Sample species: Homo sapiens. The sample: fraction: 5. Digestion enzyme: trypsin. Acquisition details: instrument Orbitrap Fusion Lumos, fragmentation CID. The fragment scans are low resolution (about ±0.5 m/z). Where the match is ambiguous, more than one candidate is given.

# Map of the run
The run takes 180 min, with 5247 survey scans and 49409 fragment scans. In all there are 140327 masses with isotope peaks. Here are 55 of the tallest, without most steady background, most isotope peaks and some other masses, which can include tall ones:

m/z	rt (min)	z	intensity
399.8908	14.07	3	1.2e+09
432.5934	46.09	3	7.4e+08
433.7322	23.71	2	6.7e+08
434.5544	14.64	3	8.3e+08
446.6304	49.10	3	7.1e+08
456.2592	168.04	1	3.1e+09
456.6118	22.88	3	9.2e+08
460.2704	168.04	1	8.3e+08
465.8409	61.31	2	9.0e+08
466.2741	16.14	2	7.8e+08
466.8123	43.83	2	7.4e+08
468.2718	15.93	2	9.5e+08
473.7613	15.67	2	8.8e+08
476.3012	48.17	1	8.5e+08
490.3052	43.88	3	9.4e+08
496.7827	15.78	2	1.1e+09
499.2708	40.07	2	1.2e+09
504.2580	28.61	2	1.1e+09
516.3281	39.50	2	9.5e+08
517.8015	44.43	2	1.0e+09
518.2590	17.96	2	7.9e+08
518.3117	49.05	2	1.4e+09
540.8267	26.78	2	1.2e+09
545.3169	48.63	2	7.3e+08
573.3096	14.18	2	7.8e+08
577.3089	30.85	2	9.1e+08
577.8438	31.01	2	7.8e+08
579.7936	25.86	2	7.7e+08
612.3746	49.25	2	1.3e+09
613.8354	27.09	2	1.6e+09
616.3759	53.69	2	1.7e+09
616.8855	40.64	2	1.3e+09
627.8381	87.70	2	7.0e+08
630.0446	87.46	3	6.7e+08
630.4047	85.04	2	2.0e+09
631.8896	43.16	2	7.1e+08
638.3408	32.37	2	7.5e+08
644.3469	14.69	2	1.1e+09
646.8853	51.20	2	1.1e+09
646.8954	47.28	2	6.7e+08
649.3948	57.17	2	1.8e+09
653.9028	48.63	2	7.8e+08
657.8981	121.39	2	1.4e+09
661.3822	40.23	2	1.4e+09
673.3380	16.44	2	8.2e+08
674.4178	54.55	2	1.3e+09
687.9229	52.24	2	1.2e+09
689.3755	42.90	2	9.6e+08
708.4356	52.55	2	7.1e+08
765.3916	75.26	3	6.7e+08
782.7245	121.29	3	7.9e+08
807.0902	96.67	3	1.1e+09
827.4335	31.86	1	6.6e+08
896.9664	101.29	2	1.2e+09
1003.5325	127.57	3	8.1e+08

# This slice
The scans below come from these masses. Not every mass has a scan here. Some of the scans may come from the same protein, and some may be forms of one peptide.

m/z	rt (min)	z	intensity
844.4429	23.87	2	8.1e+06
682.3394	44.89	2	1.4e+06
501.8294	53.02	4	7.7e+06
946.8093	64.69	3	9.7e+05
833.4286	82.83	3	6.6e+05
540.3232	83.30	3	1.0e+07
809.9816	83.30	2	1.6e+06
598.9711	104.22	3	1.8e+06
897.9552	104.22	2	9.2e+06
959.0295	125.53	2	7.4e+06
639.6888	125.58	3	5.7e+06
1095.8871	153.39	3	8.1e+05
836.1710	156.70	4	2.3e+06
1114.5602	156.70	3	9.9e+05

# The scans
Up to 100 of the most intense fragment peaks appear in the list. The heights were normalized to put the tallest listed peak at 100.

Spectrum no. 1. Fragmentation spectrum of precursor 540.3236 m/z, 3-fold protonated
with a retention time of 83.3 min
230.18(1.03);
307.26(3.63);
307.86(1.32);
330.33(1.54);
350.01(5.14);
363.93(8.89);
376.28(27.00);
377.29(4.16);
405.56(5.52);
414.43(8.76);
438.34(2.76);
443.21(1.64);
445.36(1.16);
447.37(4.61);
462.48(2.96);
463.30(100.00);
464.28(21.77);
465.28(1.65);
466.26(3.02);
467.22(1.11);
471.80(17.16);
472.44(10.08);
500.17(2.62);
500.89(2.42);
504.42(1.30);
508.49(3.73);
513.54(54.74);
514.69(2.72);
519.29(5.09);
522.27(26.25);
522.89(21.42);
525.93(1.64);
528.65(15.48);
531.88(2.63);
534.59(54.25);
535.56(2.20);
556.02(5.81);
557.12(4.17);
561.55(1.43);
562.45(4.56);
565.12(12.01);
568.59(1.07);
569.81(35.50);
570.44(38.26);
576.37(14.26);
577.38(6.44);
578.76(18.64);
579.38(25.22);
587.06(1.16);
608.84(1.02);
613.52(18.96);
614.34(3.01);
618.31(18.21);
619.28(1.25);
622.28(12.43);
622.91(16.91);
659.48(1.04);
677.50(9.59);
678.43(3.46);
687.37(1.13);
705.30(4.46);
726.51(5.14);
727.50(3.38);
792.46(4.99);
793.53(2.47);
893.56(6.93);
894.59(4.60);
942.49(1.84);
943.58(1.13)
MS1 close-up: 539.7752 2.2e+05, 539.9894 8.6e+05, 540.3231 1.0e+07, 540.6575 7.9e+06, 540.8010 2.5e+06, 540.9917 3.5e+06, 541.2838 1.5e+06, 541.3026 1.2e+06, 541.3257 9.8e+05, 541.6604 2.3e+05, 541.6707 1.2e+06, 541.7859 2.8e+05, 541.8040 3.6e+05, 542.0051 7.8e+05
ID: (tmt)-VHFITDTLSK(tmt), probability 0.99
Labelled peaks: b3++ (307.26), b4++ (363.93), y1 (376.28), y1 M+1 (377.29), b5++ (414.43), y6++ (447.37), y2 (463.30), y2 M+1 (464.28), b2 (466.26), b2 M+1 (467.22), b6++ (471.80), b7-H2O++ (513.54), b7++ (522.27), prec-H2O+++ (534.59), b8-H2O++ (569.81), y3 (576.37), b8++ (578.76), b9-H2O++ or b3 (613.52), b9++ (622.28), y4 (677.50), y4 M+1 (678.43), b4 (726.51), y5 (792.46), y5 M+1 (793.53), y6 (893.56), y6 M+1 (894.59)

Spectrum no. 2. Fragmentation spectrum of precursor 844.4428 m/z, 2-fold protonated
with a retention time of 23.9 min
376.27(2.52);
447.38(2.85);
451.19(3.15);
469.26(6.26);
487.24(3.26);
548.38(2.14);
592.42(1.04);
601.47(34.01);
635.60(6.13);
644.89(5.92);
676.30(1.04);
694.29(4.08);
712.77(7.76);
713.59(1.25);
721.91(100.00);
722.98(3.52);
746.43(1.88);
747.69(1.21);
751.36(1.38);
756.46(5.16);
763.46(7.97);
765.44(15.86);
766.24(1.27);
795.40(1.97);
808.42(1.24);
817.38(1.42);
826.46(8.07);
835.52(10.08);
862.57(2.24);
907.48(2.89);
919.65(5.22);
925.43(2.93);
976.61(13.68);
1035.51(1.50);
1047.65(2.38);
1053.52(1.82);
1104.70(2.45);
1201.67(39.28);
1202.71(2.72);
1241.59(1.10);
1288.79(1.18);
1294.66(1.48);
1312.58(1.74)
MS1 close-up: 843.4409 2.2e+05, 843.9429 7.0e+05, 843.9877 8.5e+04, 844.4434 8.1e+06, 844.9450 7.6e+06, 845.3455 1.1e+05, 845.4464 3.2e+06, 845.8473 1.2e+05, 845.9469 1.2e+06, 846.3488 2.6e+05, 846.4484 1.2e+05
ID: TGSPGSPGAGGVQSTAK(tmt), probability 0.99
Labelled peaks: y1 (376.27), y2 (447.38), b6-H2O (469.26), b6 (487.24), y3 (548.38), y11++ (601.47), y4 (635.60), y12++ (644.89), b9-H2O (694.29), y14++ (721.91), b10-H2O (751.36), y15-H2O++ (756.46), y5 (763.46), y15++ (765.44), b11-H2O (808.42), b11 (826.46), prec-H2O++ (835.52), y6 (862.57), b12-H2O (907.48), y7 (919.65), b12 (925.43), y8 (976.61), b13-H2O (1035.51), y9 (1047.65), b13 (1053.52), y10 (1104.70), y11 (1201.67), y11 M+1 (1202.71), b15 (1241.59), b16-H2O (1294.66)

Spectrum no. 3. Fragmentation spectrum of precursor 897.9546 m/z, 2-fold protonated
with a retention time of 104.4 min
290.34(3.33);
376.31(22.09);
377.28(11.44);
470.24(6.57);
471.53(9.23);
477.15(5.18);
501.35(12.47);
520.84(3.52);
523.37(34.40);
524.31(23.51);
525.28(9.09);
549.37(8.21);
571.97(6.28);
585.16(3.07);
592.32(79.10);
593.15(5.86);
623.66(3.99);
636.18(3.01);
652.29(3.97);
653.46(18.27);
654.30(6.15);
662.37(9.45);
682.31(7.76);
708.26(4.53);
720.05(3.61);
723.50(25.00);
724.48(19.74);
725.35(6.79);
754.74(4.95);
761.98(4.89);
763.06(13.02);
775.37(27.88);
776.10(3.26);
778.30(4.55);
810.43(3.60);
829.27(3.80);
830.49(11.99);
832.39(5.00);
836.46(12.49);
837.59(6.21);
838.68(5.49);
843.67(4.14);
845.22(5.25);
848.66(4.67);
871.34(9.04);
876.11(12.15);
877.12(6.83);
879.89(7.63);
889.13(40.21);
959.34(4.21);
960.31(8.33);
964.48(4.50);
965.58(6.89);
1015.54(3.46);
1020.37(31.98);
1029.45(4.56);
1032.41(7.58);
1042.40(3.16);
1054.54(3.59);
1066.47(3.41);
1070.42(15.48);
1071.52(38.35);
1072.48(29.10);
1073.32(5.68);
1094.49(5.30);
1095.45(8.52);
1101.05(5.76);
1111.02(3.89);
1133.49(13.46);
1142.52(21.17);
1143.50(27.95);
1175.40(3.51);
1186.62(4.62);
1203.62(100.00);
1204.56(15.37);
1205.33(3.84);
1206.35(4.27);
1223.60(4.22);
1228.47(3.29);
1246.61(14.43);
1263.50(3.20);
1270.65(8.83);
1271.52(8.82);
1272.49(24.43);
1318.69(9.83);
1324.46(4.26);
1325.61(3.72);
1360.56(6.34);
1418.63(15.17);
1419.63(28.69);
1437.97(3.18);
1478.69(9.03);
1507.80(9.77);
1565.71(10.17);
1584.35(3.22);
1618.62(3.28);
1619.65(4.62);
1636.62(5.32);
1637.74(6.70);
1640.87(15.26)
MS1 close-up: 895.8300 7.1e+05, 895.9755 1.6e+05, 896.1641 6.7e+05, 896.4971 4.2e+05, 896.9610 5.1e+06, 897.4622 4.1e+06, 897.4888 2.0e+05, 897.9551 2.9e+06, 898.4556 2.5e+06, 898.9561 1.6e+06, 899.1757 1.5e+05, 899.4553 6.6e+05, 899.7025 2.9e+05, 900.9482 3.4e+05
ID: (tmt)-SC(cam)DGNQELLNFLR, probability 0.99
Labelled peaks: b2 (477.15), y4 (549.37), b3 (592.32), b3 M+1 (593.15), y5 (662.37), y6 (775.37), prec-H2O++ (889.13), y8-NH3 (1015.54), b7 (1020.37), b8 (1133.49), y10-NH3 (1186.62), y10 (1203.62), y10 M+1 (1204.56), b9-H2O (1228.47), b9 (1246.61), y11 (1318.69), b10 (1360.56), y12 (1478.69), b11 (1507.80)

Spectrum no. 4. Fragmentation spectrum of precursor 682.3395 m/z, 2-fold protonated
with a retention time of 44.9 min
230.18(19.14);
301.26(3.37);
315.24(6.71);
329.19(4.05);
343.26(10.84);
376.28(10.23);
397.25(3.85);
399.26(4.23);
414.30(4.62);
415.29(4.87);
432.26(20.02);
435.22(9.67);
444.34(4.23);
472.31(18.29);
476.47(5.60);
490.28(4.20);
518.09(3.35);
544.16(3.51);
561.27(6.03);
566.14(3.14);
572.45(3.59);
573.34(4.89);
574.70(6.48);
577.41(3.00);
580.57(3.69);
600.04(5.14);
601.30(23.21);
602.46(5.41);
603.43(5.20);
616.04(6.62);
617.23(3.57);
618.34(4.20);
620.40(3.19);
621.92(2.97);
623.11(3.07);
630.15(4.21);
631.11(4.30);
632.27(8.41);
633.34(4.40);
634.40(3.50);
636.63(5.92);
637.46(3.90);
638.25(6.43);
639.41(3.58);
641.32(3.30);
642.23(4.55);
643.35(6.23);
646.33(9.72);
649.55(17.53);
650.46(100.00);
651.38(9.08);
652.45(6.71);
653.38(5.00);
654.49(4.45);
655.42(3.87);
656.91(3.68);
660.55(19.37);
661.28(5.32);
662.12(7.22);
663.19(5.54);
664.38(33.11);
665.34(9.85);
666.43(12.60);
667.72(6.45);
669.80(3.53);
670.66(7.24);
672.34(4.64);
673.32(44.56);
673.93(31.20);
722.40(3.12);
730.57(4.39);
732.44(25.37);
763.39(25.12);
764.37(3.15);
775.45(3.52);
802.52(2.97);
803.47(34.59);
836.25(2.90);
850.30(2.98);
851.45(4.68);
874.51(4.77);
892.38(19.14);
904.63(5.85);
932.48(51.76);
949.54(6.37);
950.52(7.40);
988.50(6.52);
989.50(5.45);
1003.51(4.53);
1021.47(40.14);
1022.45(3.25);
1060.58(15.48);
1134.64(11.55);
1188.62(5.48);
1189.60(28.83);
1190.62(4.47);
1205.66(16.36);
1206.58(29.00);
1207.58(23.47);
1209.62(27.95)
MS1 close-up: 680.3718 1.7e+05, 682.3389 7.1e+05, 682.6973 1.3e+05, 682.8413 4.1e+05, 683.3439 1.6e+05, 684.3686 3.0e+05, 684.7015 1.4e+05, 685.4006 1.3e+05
ID: (tmt)-IEEMAEQER, probability 0.99
Labelled peaks: a1 (315.24), b1 (343.26), y3-H2O (414.30), y3-NH3 (415.29), y3 (432.26), a2 (444.34), b2 (472.31), y4 (561.27), a3 (573.34), b3 (601.30), b3 M+1 (602.46), y5 (632.27), y5 M+1 (633.34), prec-H2O++ (673.32), b4 (732.44), y6 (763.39), y6 M+1 (764.37), a5 (775.45), b5 (803.47), y7 (892.38), b6 (932.48), y8-H2O (1003.51), y8 (1021.47), y8 M+1 (1022.45), b7 (1060.58), b8 (1189.60), b8 M+1 (1190.62)

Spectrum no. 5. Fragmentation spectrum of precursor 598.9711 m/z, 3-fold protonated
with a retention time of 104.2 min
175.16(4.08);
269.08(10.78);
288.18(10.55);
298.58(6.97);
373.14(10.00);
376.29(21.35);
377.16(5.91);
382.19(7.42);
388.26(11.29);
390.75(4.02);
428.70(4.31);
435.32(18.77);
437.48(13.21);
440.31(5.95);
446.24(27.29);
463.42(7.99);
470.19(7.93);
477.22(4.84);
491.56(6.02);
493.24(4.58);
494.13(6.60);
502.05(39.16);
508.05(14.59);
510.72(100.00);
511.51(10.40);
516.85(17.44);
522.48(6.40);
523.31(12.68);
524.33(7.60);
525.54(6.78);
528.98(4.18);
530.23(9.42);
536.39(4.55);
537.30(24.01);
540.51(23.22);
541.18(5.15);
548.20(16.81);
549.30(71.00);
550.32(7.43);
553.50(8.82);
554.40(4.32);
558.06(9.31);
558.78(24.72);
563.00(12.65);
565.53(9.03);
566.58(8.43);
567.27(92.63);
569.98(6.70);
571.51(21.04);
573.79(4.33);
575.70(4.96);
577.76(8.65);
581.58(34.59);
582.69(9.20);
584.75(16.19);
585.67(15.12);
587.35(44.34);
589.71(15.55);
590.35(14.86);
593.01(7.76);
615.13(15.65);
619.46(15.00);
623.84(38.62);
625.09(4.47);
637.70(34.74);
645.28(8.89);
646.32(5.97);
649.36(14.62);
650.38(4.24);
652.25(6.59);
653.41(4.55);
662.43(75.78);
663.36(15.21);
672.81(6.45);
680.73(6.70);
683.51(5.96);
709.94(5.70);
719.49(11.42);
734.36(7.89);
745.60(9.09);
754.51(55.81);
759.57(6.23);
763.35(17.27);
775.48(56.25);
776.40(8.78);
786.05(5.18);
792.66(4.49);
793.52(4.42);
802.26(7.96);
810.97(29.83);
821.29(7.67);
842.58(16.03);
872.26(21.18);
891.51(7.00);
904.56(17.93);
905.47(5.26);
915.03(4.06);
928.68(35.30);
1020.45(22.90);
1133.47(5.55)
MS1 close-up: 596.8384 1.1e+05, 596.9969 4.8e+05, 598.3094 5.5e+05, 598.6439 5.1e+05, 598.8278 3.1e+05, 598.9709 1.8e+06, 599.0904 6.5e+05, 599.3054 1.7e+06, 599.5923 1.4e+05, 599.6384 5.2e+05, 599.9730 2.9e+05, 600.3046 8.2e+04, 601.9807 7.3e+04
Same neutral mass as scan 3, in a different charge state and at about the same time. The peaks in common include scan 3's b2, b7, b8, y4, y5 and y6.
ID: (tmt)-SC(cam)DGNQELLNFLR, probability 0.99
Labelled peaks: y1 (175.16), y2 (288.18), y6++ (388.26), y3 (435.32), b6++ (446.24), b2 (477.22), b7-H2O++ (502.05), b7++ (510.72), y8++ (516.85), y4 (549.30), y4 M+1 (550.32), b8++ (567.27), y9++ (573.79), b9++ (623.84), b4 (649.36), b4 M+1 (650.38), y5 (662.43), y5 M+1 (663.36), b11-H2O++ (745.60), b11++ (754.51), b5 (763.35), y6 (775.48), y6 M+1 (776.40), b12++ (810.97), b6 (891.51), y7 (904.56), y7 M+1 (905.47), b7 (1020.45), b8 (1133.47)

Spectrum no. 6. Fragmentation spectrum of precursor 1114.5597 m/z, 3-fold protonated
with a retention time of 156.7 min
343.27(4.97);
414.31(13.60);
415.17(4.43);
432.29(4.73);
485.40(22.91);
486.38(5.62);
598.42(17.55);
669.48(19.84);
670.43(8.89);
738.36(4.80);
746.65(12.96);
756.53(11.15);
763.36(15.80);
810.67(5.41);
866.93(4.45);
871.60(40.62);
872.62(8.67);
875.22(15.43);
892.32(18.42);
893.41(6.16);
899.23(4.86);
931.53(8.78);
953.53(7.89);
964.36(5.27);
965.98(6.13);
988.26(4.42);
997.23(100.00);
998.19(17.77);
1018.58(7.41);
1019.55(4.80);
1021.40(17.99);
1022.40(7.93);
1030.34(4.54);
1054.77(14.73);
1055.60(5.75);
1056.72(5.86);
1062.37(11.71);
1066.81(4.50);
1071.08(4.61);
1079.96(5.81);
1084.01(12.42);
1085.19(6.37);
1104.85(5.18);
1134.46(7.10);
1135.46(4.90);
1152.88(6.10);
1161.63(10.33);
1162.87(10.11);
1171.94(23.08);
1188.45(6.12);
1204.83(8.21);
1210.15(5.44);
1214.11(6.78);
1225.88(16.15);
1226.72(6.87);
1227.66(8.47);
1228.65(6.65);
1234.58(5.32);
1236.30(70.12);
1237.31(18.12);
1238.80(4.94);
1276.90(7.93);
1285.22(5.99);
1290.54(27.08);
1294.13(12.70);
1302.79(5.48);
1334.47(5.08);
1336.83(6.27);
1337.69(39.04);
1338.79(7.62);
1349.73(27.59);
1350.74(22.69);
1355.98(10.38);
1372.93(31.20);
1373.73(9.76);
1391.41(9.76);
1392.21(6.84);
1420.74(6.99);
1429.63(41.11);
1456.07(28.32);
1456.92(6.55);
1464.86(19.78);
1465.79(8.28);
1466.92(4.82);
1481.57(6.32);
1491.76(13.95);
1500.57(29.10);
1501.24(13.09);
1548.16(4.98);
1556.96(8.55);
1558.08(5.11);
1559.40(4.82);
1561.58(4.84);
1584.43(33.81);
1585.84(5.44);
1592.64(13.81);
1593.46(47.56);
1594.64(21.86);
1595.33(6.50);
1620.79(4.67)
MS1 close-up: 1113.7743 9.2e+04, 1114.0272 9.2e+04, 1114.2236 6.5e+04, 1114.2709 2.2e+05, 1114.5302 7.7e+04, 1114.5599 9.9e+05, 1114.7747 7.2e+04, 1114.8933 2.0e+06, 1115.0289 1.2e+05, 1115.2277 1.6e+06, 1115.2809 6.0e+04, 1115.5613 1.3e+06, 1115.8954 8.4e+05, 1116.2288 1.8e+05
Against scan 4, the neutral mass is about 1977.99 Da heavier. Recurring here: that scan's b1, y3, y6, y7 and y8.
ID: (tmt)-LAALASDFSEDMLQEK(tmt)IEEMAEQER, probability 0.99
Labelled peaks: b1 (343.27), b2 (414.31), y3 (432.29), b3 (485.40), b3 M+1 (486.38), b4 (598.42), b5 (669.48), b5 M+1 (670.43), y10++ or y16+++ (746.65), b6 (756.53), y6 (763.36), b7 (871.60), b7 M+1 (872.62), y12++ (875.22), y7 (892.32), y7 M+1 (893.41), y13++ (931.53), y14++ (997.23), b8 (1018.58), b8 M+1 (1019.55), y8 (1021.40), y8 M+1 (1022.40), y15++ (1054.77), b16++ (1104.85), y9 (1134.46), y9 M+1 (1135.46), b18++ (1225.88), b10 (1234.58), y18++ (1236.30), b19++ (1290.54), b11 (1349.73), b11 M+1 (1350.74), b20++ (1355.98), y21++ (1372.93), b21++ (1391.41), y22++ (1429.63), y23++ (1464.86), y10 (1491.76), y24++ (1500.57), b24++ (1584.43), y11 (1620.79)

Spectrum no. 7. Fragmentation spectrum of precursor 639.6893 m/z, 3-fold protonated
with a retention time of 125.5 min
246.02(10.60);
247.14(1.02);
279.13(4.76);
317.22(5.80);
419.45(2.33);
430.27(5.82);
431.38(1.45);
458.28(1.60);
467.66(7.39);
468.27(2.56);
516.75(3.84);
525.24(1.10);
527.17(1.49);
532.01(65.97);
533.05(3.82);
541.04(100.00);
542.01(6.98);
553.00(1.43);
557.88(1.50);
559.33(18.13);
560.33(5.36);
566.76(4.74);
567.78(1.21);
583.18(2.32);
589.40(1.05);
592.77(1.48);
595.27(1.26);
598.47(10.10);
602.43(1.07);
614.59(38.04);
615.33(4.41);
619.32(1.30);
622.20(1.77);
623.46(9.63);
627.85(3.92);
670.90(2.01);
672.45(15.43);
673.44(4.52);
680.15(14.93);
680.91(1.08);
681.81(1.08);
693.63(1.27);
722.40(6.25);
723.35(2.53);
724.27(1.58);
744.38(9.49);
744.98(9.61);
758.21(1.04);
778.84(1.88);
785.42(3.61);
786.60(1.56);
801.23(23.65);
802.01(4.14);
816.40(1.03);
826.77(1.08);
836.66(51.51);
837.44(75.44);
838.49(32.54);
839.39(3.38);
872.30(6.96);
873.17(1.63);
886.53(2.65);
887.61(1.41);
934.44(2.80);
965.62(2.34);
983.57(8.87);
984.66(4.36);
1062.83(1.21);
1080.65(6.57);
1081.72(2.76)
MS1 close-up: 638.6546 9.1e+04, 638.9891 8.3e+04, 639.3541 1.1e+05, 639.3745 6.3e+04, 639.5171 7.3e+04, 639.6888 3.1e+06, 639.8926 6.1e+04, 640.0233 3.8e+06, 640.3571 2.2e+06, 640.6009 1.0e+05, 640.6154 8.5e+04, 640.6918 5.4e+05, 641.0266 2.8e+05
ID: (tmt)-DLTYDPPTLLELAAR, probability 0.99
Labelled peaks: y2 (246.02), y10-H2O++ (532.01), y10++ (541.04), y5 or b3 (559.33), b8++ (566.76), y11++ (598.47), b9-H2O++ (614.59), b9++ (623.46), y6 (672.45), y6 M+1 (673.44), y12++ or b10++ (680.15), b4 (722.40), b4 M+1 (723.35), b11++ (744.38), y7 (785.42), y7 M+1 (786.60), b12++ (801.23), b13++ (836.66), b5 (837.44), b5 M+1 (838.49), y8 (886.53), y8 M+1 (887.61), b6 (934.44), y9-H2O (965.62), y9 (983.57), y9 M+1 (984.66), y10 (1080.65), y10 M+1 (1081.72)

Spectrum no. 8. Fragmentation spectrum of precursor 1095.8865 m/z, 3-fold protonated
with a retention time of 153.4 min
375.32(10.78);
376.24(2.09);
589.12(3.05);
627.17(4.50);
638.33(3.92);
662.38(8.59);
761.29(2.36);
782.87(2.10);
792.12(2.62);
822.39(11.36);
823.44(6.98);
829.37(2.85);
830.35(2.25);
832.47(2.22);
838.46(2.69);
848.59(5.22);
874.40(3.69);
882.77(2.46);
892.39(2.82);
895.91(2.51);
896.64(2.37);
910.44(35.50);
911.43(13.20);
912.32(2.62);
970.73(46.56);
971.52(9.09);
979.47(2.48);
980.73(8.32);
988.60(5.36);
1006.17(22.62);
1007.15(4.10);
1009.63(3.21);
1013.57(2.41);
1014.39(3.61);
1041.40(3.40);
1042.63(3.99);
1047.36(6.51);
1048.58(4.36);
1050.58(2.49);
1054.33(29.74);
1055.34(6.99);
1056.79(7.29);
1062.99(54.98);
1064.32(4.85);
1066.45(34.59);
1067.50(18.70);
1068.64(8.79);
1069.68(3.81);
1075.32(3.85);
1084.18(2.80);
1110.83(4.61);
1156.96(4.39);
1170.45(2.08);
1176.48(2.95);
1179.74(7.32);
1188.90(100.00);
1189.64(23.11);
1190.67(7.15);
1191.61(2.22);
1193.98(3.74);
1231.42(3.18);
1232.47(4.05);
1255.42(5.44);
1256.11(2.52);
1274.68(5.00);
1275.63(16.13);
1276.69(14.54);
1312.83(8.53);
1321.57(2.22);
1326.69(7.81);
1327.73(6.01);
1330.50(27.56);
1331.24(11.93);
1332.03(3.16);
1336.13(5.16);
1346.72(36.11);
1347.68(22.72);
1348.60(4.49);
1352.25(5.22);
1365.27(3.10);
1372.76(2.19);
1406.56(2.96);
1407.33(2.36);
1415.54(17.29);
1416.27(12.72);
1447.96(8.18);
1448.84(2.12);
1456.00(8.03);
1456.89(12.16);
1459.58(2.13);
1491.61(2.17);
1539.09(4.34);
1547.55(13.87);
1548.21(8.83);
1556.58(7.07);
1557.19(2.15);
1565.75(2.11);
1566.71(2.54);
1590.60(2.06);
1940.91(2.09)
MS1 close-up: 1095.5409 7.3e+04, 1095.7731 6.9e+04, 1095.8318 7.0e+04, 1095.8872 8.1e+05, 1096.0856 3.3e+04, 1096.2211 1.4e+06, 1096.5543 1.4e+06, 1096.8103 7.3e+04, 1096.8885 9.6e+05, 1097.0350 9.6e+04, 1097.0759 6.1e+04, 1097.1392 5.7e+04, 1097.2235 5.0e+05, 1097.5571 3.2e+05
ID: (tmt)-LGYVC(cam)PQEVAPM(ox)LQQFIRPWC(triox)TSLR, probability 0.85
Labelled peaks: y3 (375.32), y3 M+1 (376.24), b4 (662.38), y12++ (792.12), b5 (822.39), b5 M+1 (823.44), y13++ (848.59), y7-H2O (892.39), y7 (910.44), y7 M+1 (911.43), y15++ (970.73), b15++ (980.73), y16++ (1006.17), b16++ (1054.33), y8 (1066.45), y8 M+1 (1067.50), b18++ (1188.90), b9 (1275.63), b9 M+1 (1276.69), y21++ (1312.83), y10 (1326.69), y10 M+1 (1327.73), b20++ (1330.50), b10 (1346.72), b10 M+1 (1347.68), b22++ (1456.00), b24-H2O++ (1547.55), y12-NH3 (1565.75), y12-NH3 M+1 (1566.71)

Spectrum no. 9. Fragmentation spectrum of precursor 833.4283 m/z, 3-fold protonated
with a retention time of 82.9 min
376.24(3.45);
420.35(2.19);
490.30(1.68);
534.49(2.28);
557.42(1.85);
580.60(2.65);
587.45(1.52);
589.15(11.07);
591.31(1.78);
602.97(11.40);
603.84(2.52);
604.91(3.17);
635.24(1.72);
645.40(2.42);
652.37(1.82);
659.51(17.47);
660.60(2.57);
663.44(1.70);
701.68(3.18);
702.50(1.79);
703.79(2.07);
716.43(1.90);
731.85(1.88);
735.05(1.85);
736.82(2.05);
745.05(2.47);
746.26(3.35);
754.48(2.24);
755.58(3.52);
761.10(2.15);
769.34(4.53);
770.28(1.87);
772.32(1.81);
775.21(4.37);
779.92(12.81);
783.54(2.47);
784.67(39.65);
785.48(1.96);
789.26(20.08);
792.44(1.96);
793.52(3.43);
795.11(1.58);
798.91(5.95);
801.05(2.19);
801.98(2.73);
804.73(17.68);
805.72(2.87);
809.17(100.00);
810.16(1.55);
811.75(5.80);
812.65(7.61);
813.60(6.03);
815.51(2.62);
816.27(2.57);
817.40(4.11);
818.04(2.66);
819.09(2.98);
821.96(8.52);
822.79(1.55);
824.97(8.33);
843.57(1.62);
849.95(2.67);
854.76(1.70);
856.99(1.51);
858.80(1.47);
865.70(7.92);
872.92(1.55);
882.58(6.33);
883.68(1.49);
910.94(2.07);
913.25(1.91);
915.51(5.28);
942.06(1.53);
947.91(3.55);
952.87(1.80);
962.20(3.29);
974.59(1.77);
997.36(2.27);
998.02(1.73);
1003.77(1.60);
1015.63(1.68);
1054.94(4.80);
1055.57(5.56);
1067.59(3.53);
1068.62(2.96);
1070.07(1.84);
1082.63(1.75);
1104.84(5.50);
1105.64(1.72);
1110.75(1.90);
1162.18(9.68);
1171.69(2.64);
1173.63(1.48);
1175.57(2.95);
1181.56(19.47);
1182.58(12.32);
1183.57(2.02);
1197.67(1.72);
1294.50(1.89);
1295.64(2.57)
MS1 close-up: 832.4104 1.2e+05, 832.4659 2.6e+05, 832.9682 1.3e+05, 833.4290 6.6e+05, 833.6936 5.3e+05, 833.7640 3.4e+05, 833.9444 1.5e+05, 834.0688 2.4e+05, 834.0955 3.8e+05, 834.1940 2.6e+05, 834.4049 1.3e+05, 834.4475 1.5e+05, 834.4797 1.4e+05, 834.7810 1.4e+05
ID: (tmt)-AAANPDLQGHLPSFQQSAFNR, probability 0.95
Labelled peaks: b10++ (602.97), b11++ (659.51), y13++ (745.05), b6 (769.34), b6 M+1 (770.28), y14++ (809.17), b14++ (824.97), b7 (882.58), b7 M+1 (883.68), y8 (997.36), b9 (1067.59), b9 M+1 (1068.62), y10 (1181.56), y10 M+1 (1182.58)

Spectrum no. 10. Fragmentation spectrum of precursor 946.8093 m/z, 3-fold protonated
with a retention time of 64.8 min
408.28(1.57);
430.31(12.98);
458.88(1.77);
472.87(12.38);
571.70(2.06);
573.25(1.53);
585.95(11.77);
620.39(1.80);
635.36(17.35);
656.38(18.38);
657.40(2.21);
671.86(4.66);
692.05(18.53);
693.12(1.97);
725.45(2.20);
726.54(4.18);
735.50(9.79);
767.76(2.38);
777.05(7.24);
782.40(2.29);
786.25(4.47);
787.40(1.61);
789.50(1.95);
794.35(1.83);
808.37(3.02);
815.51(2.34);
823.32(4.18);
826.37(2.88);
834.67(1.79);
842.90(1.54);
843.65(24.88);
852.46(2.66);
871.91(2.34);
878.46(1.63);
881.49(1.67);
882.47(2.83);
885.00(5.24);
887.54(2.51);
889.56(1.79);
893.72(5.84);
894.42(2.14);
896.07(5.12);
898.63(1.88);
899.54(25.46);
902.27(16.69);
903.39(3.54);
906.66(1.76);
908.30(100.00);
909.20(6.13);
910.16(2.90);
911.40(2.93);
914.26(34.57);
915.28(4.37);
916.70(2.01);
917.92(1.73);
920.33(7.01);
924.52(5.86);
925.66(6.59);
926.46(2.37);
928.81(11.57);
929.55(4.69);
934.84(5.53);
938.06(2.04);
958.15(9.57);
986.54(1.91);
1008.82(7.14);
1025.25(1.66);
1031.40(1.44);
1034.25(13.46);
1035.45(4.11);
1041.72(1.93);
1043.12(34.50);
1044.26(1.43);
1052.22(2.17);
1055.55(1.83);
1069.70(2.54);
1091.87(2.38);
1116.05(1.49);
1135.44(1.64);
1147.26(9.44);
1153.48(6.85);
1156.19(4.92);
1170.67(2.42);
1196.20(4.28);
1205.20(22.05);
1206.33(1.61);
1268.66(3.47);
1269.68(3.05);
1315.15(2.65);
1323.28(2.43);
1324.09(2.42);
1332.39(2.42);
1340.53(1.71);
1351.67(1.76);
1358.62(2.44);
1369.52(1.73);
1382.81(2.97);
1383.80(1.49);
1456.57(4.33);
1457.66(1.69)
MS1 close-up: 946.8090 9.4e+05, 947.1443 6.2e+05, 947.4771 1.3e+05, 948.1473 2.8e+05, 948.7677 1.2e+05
ID: (tmt)-EK(tmt)VEPEVLSTDTQTS(ph)PEPGTR, probability 0.98
Labelled peaks: y4 (430.31), b4++ (472.87), b6++ or y11-H3PO4++ (585.95), y6 (656.38), y6 M+1 (657.40), b8++ (692.05), y7-H3PO4 (725.45), b9++ (735.50), b3 (815.51), y7 (823.32), b11++ (843.65), y16++ (899.54), prec-H3PO4+++ (914.26), y8 (924.52), b13++ (958.15), b14++ (1008.82), b15-H3PO4++ (1043.12), y10-H3PO4 (1055.55), b16-H3PO4++ (1091.87), y10 (1153.48), b17-H3PO4++ (1156.19), b17++ (1205.20), y11 (1268.66), y13-H3PO4 (1358.62), b8 (1382.81), b8 M+1 (1383.80), y13 (1456.57), y13 M+1 (1457.66)

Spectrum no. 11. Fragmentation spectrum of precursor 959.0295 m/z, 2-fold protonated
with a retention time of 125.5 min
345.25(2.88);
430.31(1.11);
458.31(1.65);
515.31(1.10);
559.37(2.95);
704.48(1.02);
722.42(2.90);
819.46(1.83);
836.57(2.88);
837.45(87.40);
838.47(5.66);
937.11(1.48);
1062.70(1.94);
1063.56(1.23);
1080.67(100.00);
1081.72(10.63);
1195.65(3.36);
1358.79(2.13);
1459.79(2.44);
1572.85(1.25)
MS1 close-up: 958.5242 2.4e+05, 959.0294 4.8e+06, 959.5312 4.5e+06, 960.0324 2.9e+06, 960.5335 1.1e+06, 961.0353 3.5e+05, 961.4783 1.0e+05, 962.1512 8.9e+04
The same neutral mass as scan 7, at another charge and at about the same time. Shared peaks include that scan's b4, b5 and y10.
ID: (tmt)-DLTYDPPTLLELAAR, probability 0.99
Labelled peaks: b1 (345.25), b2 (458.31), b4-H2O (704.48), b4 (722.42), b5-H2O (819.46), b5 (837.45), b5 M+1 (838.47), y10-H2O (1062.70), y10 (1080.67), y10 M+1 (1081.72), y11 (1195.65)

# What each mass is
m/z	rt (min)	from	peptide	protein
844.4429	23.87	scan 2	TGSPGSPGAGGVQSTAK(tmt)	DYNC1LI2
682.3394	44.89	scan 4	(tmt)-IEEMAEQER	NUP133
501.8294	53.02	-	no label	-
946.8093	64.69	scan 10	(tmt)-EK(tmt)VEPEVLSTDTQTS(ph)PEPGTR	KDM5A
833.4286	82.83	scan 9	(tmt)-AAANPDLQGHLPSFQQSAFNR	KDM5A
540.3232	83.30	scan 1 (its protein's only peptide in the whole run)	(tmt)-VHFITDTLSK(tmt)	POLB (rests on one peptide)
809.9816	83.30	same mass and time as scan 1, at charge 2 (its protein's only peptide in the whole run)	(tmt)-VHFITDTLSK(tmt)	POLB (rests on one peptide)
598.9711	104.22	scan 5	(tmt)-SC(cam)DGNQELLNFLR	BAZ1B
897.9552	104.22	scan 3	(tmt)-SC(cam)DGNQELLNFLR	BAZ1B
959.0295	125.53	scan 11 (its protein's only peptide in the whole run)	(tmt)-DLTYDPPTLLELAAR	LRRC58 (rests on one peptide)
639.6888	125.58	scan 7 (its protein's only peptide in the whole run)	(tmt)-DLTYDPPTLLELAAR	LRRC58 (rests on one peptide)
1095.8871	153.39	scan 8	(tmt)-LGYVC(cam)PQEVAPM(ox)LQQFIRPWC(triox)TSLR	TNPO2 (or a close relative)
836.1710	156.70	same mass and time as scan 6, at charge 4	(tmt)-LAALASDFSEDMLQEK(tmt)IEEMAEQER	NUP133
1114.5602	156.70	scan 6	(tmt)-LAALASDFSEDMLQEK(tmt)IEEMAEQER	NUP133

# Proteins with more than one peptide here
- Scans 4 and 6: 2 peptides of Nuclear pore complex protein Nup133 (NUP133, Q8WUM0). These scans cover residues 976-1000 of its 1156 residues.
- Scans 9 and 10: 2 peptides of Lysine-specific demethylase 5A (KDM5A, P29375). These scans cover residues 190-210 and 1303-1323 of its 1690 residues.